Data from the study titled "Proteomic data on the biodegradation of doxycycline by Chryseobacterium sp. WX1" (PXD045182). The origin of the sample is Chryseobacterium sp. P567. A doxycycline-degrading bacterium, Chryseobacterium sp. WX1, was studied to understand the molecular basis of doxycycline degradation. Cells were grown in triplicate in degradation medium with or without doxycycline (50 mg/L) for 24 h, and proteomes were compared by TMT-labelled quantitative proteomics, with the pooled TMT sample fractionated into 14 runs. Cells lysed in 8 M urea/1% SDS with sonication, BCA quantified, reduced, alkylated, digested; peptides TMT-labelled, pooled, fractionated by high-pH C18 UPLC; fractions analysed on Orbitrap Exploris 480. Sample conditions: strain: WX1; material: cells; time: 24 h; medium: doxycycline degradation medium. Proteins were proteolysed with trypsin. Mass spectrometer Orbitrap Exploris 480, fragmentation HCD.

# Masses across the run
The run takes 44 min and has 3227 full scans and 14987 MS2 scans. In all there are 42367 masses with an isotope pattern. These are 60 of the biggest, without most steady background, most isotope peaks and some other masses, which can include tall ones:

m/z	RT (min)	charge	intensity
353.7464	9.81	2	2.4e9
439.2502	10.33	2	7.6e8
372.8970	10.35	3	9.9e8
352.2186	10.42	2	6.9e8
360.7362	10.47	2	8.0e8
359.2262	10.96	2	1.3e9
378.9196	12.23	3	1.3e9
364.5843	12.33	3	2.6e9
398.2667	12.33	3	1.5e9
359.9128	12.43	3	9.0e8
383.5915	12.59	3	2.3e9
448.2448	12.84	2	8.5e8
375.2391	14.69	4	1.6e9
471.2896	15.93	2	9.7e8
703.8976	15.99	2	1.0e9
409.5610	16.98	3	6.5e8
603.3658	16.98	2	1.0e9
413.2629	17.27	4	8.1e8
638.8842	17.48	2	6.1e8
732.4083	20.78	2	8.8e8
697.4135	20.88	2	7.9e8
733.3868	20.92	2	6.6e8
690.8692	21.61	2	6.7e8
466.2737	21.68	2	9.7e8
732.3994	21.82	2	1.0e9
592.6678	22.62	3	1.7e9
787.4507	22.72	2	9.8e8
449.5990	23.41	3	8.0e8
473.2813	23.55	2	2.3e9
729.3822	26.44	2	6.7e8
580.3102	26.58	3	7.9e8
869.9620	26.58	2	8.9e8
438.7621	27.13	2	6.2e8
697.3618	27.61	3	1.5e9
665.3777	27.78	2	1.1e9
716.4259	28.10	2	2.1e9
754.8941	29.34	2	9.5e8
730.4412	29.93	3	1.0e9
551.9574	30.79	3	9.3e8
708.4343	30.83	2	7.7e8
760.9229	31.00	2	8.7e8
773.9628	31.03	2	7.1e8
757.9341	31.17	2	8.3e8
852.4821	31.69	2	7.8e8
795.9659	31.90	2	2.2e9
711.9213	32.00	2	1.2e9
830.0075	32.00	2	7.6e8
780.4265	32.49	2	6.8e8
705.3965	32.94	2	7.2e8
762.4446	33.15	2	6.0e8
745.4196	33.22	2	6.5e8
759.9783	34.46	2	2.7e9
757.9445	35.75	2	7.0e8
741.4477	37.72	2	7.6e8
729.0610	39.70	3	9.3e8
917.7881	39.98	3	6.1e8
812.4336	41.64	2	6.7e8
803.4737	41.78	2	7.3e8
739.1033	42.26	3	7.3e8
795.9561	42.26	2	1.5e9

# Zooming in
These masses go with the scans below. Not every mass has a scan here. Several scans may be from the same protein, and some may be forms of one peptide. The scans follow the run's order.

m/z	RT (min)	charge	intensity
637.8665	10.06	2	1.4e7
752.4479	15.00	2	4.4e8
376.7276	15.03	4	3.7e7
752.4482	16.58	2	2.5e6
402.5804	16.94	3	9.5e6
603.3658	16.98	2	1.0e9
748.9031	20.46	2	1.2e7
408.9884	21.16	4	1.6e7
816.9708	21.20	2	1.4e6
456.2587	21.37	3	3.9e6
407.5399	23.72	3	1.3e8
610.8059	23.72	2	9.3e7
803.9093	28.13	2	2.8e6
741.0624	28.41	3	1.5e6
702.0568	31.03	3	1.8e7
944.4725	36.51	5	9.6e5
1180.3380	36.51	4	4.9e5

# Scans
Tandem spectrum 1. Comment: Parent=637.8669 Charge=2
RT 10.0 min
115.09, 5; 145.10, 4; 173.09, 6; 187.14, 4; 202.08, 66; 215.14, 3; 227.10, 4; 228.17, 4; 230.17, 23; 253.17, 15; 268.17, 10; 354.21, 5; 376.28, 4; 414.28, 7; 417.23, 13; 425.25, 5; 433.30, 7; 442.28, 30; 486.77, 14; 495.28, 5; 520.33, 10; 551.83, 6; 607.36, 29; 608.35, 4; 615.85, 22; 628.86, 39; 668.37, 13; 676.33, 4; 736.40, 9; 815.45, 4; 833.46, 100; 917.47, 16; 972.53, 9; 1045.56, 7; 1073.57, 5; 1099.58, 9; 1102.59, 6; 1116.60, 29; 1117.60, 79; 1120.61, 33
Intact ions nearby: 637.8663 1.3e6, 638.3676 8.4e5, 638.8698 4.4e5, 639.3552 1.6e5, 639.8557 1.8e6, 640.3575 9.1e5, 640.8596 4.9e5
Ions assigned: 376.28 -> y1 | 433.30 -> y2 | 520.33 -> y3 | 607.36 -> y4 | 736.40 -> y5 | 833.46 -> y6 | 417.23 -> y6²⁺ | 495.28 -> y7²⁺ | 551.83 -> y8²⁺ | 173.09 -> b2 | 442.28 -> b4 | 668.37 -> b6 | 815.45 -> y6-H2O | 972.53 -> y7-NH3 | 486.77 -> y7-NH3²⁺ | 268.17 -> b3-H2O | 425.25 -> b4-NH3 | 145.10 -> a2 | 414.28 -> a4 | 628.86 -> p-H2O²⁺ | 187.14 -> int. TI-CO | 215.14 -> int. TI | 227.10 -> int. PE | 230.17 -> intact tag
Proposed peptide: ATIRPESSGK[TMT6plex] (0.99)
Protein: a variant or close relative of OmpA family protein (EU348_11990, A0A411DNB2, Chryseobacterium indologenes)

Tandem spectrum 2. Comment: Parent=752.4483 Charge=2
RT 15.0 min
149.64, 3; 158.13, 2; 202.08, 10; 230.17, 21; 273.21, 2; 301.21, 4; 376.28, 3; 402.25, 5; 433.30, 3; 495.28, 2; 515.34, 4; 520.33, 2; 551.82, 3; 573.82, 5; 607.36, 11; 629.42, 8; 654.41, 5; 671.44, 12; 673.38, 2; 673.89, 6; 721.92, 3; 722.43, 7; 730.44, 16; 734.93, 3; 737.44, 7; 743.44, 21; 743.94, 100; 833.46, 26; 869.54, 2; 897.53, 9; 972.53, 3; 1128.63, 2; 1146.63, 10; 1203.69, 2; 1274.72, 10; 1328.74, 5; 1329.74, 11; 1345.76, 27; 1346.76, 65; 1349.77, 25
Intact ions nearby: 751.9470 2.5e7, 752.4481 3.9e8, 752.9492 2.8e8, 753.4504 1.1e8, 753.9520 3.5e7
Relative to scan 1, the neutral mass is about 229.16 Da heavier. Shared peaks include scan 1's y1, y2, y3, y4, y6, y7²⁺ and y8²⁺. Moved by the same mass: scan 1's b2 to 402.25, b4 to 671.44, b6 to 897.53.
Ions assigned: 376.28 -> y1 | 433.30 -> y2 | 520.33 -> y3 | 607.36 -> y4 | 833.46 -> y6 | 495.28 -> y7²⁺ | 551.82 -> y8²⁺ | 1203.69 -> y9 | 301.21 -> b1 | 402.25 -> b2 | 515.34 -> b3 | 671.44 -> b4 | 897.53 -> b6 | 1128.63 -> b9 | 972.53 -> y7-NH3 | 654.41 -> b4-NH3 | 273.21 -> a1 | 869.54 -> a6 | 743.44 -> p-H2O²⁺ | 743.94 -> p-NH3²⁺ | 230.17 -> intact tag
Proposed peptide: [TMT6plex]-ATIRPESSGK[TMT6plex] (0.99)
Protein: a variant or close relative of OmpA family protein (EU348_11990, A0A411DNB2, Chryseobacterium indologenes)

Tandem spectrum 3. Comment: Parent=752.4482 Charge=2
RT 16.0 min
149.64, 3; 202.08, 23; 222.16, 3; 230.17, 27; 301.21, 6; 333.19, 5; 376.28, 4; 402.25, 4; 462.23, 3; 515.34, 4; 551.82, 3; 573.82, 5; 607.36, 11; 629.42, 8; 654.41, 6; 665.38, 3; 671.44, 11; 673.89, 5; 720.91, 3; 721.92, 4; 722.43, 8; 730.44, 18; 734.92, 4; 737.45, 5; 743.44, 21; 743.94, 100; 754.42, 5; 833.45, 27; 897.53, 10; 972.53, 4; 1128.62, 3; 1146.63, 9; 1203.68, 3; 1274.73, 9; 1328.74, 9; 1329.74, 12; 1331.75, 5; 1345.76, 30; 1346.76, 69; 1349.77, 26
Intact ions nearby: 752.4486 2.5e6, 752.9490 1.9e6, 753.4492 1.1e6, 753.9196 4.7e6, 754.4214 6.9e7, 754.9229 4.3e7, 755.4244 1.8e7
The same precursor as scan 2. The peaks in common include scan 2's b4, b6, b9, y1, y4, y6, y8²⁺ and y9.
Ions assigned: 376.28 -> y1 | 607.36 -> y4 | 833.45 -> y6 | 551.82 -> y8²⁺ | 1203.68 -> y9 | 301.21 -> b1 | 402.25 -> b2 | 515.34 -> b3 | 671.44 -> b4 | 897.53 -> b6 | 1128.62 -> b9 | 972.53 -> y7-NH3 | 654.41 -> b4-NH3 | 743.44 -> p-H2O²⁺ | 743.94 -> p-NH3²⁺ | 230.17 -> intact tag
Proposed peptide: [TMT6plex]-ATIRPESSGK[TMT6plex] (0.99)
Protein: a variant or close relative of OmpA family protein (EU348_11990, A0A411DNB2, Chryseobacterium indologenes)

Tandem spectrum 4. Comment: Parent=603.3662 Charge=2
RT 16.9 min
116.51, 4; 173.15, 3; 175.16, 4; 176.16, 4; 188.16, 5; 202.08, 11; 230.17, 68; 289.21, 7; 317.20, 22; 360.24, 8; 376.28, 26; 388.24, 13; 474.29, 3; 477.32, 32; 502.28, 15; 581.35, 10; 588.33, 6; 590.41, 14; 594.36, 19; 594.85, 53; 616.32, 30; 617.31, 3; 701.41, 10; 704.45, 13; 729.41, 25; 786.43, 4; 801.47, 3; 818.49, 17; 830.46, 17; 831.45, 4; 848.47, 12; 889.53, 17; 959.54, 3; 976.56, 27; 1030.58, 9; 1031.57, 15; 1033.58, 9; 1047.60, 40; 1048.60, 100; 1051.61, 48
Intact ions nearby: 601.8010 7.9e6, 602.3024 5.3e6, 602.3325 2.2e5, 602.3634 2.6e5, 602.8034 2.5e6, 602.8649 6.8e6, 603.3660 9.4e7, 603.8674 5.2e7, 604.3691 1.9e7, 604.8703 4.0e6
Ions assigned: 376.28 -> y1 | 477.32 -> y2 | 590.41 -> y3 | 704.45 -> y4 | 818.49 -> y5 | 889.53 -> y6 | 317.20 -> b1 | 388.24 -> b2 | 502.28 -> b3 | 616.32 -> b4 | 729.41 -> b5 | 830.46 -> b6 | 801.47 -> y5-NH3 | 289.21 -> a1 | 360.24 -> a2 | 474.29 -> a3 | 588.33 -> a4 | 701.41 -> a5 | 594.36 -> p-H2O²⁺ | 594.85 -> p-NH3²⁺ | 230.17 -> intact tag
Proposed peptide: [TMT6plex]-SANNLTK[TMT6plex] (0.99)
Protein: OmpA family protein (EU348_11990, A0A411DNB2, Chryseobacterium indologenes)

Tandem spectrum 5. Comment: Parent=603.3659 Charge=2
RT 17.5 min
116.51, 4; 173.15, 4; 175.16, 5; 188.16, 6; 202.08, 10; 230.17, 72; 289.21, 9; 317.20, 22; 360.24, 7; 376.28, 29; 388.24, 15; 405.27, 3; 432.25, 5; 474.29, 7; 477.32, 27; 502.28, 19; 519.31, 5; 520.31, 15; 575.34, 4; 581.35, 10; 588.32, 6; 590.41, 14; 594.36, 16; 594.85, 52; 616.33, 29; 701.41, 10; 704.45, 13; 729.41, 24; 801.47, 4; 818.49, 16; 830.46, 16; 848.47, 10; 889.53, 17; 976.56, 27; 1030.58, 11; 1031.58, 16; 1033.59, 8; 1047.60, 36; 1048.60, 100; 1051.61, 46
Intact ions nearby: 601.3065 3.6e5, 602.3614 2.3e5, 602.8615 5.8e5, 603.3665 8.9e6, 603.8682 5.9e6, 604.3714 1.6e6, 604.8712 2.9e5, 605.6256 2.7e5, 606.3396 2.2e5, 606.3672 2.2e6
The same precursor as scan 4. Recurring here: scan 4's b5, b6, y1, y2, y3, y4, y5 and y6.
Ions assigned: 376.28 -> y1 | 477.32 -> y2 | 590.41 -> y3 | 704.45 -> y4 | 818.49 -> y5 | 889.53 -> y6 | 317.20 -> b1 | 388.24 -> b2 | 502.28 -> b3 | 616.33 -> b4 | 729.41 -> b5 | 830.46 -> b6 | 801.47 -> y5-NH3 | 289.21 -> a1 | 360.24 -> a2 | 474.29 -> a3 | 701.41 -> a5 | 594.36 -> p-H2O²⁺ | 594.85 -> p-NH3²⁺ | 230.17 -> intact tag
Proposed peptide: [TMT6plex]-SANNLTK[TMT6plex] (0.99)
Protein: OmpA family protein (EU348_11990, A0A411DNB2, Chryseobacterium indologenes)

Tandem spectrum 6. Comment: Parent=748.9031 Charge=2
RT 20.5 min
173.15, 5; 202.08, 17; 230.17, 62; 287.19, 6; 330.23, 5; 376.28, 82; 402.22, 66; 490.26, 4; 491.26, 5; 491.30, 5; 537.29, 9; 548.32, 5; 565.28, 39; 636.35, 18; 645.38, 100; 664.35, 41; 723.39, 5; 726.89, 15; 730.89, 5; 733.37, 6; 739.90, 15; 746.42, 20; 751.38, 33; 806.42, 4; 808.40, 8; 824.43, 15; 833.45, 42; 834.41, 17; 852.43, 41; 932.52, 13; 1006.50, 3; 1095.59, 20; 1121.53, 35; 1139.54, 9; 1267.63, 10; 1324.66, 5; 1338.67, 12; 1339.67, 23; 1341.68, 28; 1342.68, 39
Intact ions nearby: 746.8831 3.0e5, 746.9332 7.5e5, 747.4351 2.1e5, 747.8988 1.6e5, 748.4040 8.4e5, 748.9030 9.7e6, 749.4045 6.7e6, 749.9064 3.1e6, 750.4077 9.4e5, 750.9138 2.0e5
Ions assigned: 376.28 -> y1 | 491.30 -> y2 | 548.32 -> y3 | 645.38 -> y4 | 746.42 -> y5 | 833.45 -> y6 | 932.52 -> y7 | 1095.59 -> y8 | 287.19 -> b1 | 402.22 -> b2 | 565.28 -> b3 | 664.35 -> b4 | 751.38 -> b5 | 852.43 -> b6 | 1006.50 -> b8 | 1121.53 -> b9 | 733.37 -> b5-H2O | 834.41 -> b6-H2O | 537.29 -> a3 | 636.35 -> a4 | 723.39 -> a5 | 824.43 -> a6 | 739.90 -> p-H2O²⁺ | 230.17 -> intact tag
Proposed peptide: [TMT6plex]-GDYVSTPGDK[TMT6plex] (0.99)
Protein: OmpA family protein (EU348_11990, A0A411DNB2, Chryseobacterium indologenes)

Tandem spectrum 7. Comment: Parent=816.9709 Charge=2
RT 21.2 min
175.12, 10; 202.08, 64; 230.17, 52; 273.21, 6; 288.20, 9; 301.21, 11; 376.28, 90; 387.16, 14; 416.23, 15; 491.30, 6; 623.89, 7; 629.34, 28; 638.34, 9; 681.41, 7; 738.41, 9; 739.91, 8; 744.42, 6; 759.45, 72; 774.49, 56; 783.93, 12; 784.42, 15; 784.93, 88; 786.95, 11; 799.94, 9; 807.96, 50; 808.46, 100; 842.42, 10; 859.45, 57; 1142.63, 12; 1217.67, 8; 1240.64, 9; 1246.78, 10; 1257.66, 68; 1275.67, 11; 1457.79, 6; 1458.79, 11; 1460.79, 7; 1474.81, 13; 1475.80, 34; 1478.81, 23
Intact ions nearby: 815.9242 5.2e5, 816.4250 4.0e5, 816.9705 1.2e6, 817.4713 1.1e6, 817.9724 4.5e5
Ions assigned: 376.28 -> y1 | 491.30 -> y2 | 774.49 -> y5 | 1246.78 -> y7 | 623.89 -> y7²⁺ | 681.41 -> y8²⁺ | 759.45 -> y9²⁺ | 387.16 -> b3 | 744.42 -> b4 | 859.45 -> b5 | 1142.63 -> b8 | 1257.66 -> b9 | 629.34 -> b9²⁺ | 842.42 -> b5-NH3 | 1240.64 -> b9-NH3 | 807.96 -> p-H2O²⁺ | 808.46 -> p-NH3²⁺ | 230.17 -> intact tag
Proposed peptide: DRDK[TMT6plex]DGILDK[TMT6plex] (0.99)
Protein: OmpA family protein (EU348_11990, A0A411DNB2, Chryseobacterium indologenes)

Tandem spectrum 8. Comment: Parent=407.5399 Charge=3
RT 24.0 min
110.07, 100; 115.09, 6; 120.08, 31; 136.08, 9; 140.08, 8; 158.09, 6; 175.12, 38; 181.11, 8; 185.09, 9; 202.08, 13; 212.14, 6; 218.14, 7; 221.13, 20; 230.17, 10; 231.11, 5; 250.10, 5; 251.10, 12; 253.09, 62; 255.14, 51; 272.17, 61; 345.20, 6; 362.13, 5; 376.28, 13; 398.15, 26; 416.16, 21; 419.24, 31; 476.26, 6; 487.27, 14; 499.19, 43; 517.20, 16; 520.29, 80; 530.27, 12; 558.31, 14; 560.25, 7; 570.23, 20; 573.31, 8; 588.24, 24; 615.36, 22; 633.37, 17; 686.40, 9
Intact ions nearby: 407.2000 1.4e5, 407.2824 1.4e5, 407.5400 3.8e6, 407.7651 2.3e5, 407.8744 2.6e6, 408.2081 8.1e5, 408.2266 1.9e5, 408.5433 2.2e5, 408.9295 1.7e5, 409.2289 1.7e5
Ions assigned: 175.12 -> y1 | 272.17 -> y2 | 419.24 -> y3 | 520.29 -> y4 | 633.37 -> y5 | 253.09 -> b2 | 416.16 -> b3 | 517.20 -> b4 | 588.24 -> b5 | 158.09 -> y1-NH3 | 255.14 -> y2-NH3 | 615.36 -> y5-H2O | 686.40 -> y6-H2O | 398.15 -> b3-H2O | 499.19 -> b4-H2O | 250.10 -> b4-H2O²⁺ | 570.23 -> b5-H2O | 560.25 -> a5 | 110.07 -> immonium H | 120.08 -> immonium F | 136.08 -> immonium Y
Proposed peptide: HDYTALTFPR (0.99)
Protein: OmpA family protein (EU348_11990, A0A411DNB2, Chryseobacterium indologenes)

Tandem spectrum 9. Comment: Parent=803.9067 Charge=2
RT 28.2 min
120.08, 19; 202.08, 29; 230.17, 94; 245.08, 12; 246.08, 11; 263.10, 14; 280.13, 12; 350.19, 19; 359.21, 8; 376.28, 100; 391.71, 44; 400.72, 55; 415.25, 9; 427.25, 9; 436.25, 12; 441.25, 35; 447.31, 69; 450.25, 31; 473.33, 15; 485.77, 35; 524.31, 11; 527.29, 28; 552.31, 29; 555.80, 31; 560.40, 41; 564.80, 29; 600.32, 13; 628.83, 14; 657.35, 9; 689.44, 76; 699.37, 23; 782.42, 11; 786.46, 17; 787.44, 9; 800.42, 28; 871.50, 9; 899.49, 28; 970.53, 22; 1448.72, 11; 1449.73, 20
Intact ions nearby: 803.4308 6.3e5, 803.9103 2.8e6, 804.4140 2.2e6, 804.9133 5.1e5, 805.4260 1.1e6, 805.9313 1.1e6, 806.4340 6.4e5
Ions assigned: 280.13 -> y2 | 415.25 -> b2 | 552.31 -> b3 | 699.37 -> b4 | 800.42 -> b5 | 899.49 -> b6 | 970.53 -> b7 | 485.77 -> b7²⁺ | 564.80 -> b9²⁺ | 600.32 -> b10²⁺ | 628.83 -> b11²⁺ | 263.10 -> y2-NH3 | 782.42 -> b5-H2O | 527.29 -> b8-H2O²⁺ | 555.80 -> b9-H2O²⁺ | 524.31 -> a3 | 871.50 -> a6 | 120.08 -> immonium F | 230.17 -> intact tag
Proposed peptide: [TMT6plex]-ANHFTVATGAGANF (0.90)
Protein: OmpA family protein (EU348_11990, A0A411DNB2, Chryseobacterium indologenes)

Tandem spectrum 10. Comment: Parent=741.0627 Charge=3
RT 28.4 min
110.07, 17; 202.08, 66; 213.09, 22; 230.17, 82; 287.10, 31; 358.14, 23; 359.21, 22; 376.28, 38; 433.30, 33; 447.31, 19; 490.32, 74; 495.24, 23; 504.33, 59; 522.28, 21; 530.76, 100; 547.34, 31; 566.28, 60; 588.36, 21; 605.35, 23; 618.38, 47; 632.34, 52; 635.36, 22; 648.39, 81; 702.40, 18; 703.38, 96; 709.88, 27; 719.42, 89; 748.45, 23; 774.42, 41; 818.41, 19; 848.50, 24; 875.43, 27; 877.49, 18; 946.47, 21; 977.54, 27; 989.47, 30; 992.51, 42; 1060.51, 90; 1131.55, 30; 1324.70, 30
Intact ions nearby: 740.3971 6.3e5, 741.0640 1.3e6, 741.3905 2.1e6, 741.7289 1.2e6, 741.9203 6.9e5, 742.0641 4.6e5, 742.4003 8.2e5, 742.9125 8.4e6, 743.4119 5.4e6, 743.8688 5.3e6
Ions assigned: 376.28 -> y1 | 433.30 -> y2 | 547.34 -> y3 | 648.39 -> y4 | 848.50 -> y6 | 977.54 -> y7 | 632.34 -> b4 | 230.17 -> intact tag
Proposed peptide: [TMT6plex]-TSVDDNGNPIETVTNGK[TMT6plex] via the M+2 peak (0.75); [TMT6plex]-TSVDDN[Deamidated]GNPIETVTNGK[TMT6plex] via the M+1 peak (0.05)
The 1 Da shift has two readings: isotope or deamidation.
Protein: OmpA family protein (EU348_11990, A0A411DNB2, Chryseobacterium indologenes)

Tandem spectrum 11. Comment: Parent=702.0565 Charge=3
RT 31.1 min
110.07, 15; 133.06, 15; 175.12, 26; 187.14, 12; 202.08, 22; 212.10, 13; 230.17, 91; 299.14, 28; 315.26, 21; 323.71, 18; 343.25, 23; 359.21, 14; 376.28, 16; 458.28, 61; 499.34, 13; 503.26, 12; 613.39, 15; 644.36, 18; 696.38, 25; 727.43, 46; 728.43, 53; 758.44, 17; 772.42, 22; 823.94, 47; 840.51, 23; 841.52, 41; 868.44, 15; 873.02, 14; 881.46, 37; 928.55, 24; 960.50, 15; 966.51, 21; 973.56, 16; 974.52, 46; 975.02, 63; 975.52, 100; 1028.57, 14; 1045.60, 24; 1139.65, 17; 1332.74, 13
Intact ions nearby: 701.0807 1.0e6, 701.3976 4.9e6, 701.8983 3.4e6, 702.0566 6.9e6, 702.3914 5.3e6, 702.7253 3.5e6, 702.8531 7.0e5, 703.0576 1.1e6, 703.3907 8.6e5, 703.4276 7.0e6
Ions assigned: 175.12 -> y1 | 323.71 -> y3²⁺ | 1045.60 -> y7 | 1332.74 -> y10 | 823.94 -> y12²⁺ | 881.46 -> y13²⁺ | 343.25 -> b1 | 458.28 -> b2 | 644.36 -> b3 | 772.42 -> b4 | 960.50 -> b6 | 758.44 -> y4-NH3 | 1028.57 -> y7-NH3 | 315.26 -> a1 | 696.38 -> p-NH3³⁺ | 230.17 -> intact tag
Proposed peptide: [TMT6plex]-IDWQTSVGNVENK[TMT6plex]R (0.99)
Protein: OmpA family protein (EU348_11990, A0A411DNB2, Chryseobacterium indologenes)

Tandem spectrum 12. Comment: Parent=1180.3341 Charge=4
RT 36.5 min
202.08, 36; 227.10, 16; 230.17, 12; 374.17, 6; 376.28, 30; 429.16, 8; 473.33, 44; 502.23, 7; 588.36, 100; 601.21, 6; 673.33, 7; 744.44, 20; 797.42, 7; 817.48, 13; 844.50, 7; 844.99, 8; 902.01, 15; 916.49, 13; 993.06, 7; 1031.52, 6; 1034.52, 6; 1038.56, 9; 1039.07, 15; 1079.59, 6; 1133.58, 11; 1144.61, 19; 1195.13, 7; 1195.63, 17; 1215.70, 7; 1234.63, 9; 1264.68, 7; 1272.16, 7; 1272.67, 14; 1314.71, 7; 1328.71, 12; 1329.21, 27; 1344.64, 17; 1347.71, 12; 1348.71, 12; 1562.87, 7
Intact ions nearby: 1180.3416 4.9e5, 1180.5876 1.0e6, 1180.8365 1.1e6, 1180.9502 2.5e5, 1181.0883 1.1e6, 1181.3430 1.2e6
Ions assigned: 376.28 -> y1 | 588.36 -> y3 | 744.44 -> y5 | 916.49 -> y7 | 1031.52 -> y8 | 1344.64 -> y11 | 817.48 -> b3 | 1215.70 -> b7 | 844.50 -> b9²⁺ | 902.01 -> b10²⁺ | 1038.56 -> b12²⁺ | 1144.61 -> b14²⁺ | 1195.13 -> b15²⁺ | 1272.16 -> b17²⁺ | 1328.71 -> b18²⁺ | 227.10 -> int. PE | 374.17 -> int. PEF | 429.16 -> int. PDTD | 502.23 -> int. PEFQ | 601.21 -> int. PDTDGD | 230.17 -> intact tag | 844.99 -> b9²⁺ M+1 | 1039.07 -> b12²⁺ M+1 | 1195.63 -> b15²⁺ M+1 | 1272.67 -> b17²⁺ M+1 | 1329.21 -> b18²⁺ M+1
Proposed peptide: [TMT6plex]-DK[TMT6plex]DGILDK[TMT6plex]DDLC[Carbamidomethyl]PDTPGLPEFQGC[Carbamidomethyl]PDTDGDGVPDK[TMT6plex] (0.90)
Protein: OmpA family protein (EU348_11990, A0A411DNB2, Chryseobacterium indologenes)

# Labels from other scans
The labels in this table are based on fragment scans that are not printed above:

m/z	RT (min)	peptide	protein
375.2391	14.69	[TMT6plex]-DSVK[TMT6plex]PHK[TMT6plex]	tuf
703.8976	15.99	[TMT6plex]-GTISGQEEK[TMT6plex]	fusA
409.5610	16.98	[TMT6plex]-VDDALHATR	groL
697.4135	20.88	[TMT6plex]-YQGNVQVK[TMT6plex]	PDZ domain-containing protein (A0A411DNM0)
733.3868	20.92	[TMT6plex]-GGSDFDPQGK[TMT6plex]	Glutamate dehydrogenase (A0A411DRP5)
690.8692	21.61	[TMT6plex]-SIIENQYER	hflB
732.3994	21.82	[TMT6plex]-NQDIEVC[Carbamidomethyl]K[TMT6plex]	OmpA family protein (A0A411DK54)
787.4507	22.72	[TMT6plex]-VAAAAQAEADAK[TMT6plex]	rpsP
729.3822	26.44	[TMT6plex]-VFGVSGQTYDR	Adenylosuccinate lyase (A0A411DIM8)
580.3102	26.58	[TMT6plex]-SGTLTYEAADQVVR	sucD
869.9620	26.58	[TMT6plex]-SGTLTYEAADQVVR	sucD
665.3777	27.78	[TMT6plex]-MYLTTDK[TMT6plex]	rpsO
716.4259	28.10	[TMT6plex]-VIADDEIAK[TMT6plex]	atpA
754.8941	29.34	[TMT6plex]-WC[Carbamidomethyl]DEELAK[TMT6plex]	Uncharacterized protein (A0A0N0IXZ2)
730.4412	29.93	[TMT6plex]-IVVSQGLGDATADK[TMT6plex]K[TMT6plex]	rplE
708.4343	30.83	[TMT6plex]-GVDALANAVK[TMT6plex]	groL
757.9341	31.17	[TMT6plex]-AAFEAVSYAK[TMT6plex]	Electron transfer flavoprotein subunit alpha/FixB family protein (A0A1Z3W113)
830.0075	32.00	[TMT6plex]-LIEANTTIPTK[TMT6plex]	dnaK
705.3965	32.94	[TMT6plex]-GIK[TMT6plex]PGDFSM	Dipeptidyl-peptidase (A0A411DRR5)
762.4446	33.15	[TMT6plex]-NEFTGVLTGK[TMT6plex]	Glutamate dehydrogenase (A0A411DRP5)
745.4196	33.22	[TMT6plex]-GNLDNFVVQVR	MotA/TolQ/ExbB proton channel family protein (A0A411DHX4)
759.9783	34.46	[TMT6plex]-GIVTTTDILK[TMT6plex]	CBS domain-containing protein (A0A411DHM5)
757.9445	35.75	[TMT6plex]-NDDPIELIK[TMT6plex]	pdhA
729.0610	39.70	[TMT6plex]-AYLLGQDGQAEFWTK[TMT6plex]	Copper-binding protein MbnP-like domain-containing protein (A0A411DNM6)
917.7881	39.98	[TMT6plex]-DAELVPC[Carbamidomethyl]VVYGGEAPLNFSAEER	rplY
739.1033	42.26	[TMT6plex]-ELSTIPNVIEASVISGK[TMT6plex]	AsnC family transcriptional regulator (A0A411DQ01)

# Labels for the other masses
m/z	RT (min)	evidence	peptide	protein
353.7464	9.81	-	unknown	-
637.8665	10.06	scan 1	ATIRPESSGK[TMT6plex]	a variant or close relative of OmpA family protein (A0A411DNB2)
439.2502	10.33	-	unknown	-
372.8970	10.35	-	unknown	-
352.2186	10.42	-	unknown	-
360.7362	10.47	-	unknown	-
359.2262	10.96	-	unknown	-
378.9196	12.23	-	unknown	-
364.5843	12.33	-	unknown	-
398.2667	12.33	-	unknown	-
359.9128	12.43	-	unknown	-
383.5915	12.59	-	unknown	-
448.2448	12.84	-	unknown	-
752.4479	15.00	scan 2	[TMT6plex]-ATIRPESSGK[TMT6plex]	a variant or close relative of OmpA family protein (A0A411DNB2)
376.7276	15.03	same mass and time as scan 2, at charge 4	[TMT6plex]-ATIRPESSGK[TMT6plex]	a variant or close relative of OmpA family protein (A0A411DNB2)
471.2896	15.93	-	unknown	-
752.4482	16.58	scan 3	[TMT6plex]-ATIRPESSGK[TMT6plex]	a variant or close relative of OmpA family protein (A0A411DNB2)
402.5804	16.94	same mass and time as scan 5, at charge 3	[TMT6plex]-SANNLTK[TMT6plex]	OmpA family protein (A0A411DNB2)
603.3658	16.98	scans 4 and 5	[TMT6plex]-SANNLTK[TMT6plex]	OmpA family protein (A0A411DNB2)
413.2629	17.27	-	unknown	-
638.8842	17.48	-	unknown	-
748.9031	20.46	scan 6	[TMT6plex]-GDYVSTPGDK[TMT6plex]	OmpA family protein (A0A411DNB2)
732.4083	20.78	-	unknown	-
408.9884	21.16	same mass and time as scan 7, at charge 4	DRDK[TMT6plex]DGILDK[TMT6plex]	OmpA family protein (A0A411DNB2)
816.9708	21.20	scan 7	DRDK[TMT6plex]DGILDK[TMT6plex]	OmpA family protein (A0A411DNB2)
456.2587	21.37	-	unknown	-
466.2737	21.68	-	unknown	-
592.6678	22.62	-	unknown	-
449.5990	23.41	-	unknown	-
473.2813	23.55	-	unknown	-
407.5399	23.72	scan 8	HDYTALTFPR	OmpA family protein (A0A411DNB2)
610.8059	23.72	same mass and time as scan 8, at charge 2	HDYTALTFPR	OmpA family protein (A0A411DNB2)
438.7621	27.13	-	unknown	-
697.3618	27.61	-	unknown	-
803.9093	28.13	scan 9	[TMT6plex]-ANHFTVATGAGANF	OmpA family protein (A0A411DNB2)
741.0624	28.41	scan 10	[TMT6plex]-TSVDDNGNPIETVTNGK[TMT6plex] via the M+2 peak (uncertain)	OmpA family protein (A0A411DNB2)
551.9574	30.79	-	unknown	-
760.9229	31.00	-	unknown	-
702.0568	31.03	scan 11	[TMT6plex]-IDWQTSVGNVENK[TMT6plex]R	OmpA family protein (A0A411DNB2)
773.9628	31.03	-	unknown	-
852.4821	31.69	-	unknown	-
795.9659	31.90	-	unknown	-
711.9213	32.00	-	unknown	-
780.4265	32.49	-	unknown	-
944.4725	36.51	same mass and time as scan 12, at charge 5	[TMT6plex]-DK[TMT6plex]DGILDK[TMT6plex]DDLC[Carbamidomethyl]PDTPGLPEFQGC[Carbamidomethyl]PDTDGDGVPDK[TMT6plex]	OmpA family protein (A0A411DNB2)
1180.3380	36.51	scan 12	[TMT6plex]-DK[TMT6plex]DGILDK[TMT6plex]DDLC[Carbamidomethyl]PDTPGLPEFQGC[Carbamidomethyl]PDTDGDGVPDK[TMT6plex]	OmpA family protein (A0A411DNB2)
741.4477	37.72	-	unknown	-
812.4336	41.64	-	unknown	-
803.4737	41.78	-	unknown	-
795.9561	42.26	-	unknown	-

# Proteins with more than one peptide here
- Scans 1, 2, 3, 4, 5, 6, 7, 8, 9, 10, 11 and 12: 9 peptides of OmpA family protein (EU348_11990, A0A411DNB2, Chryseobacterium indologenes) or of its close relatives.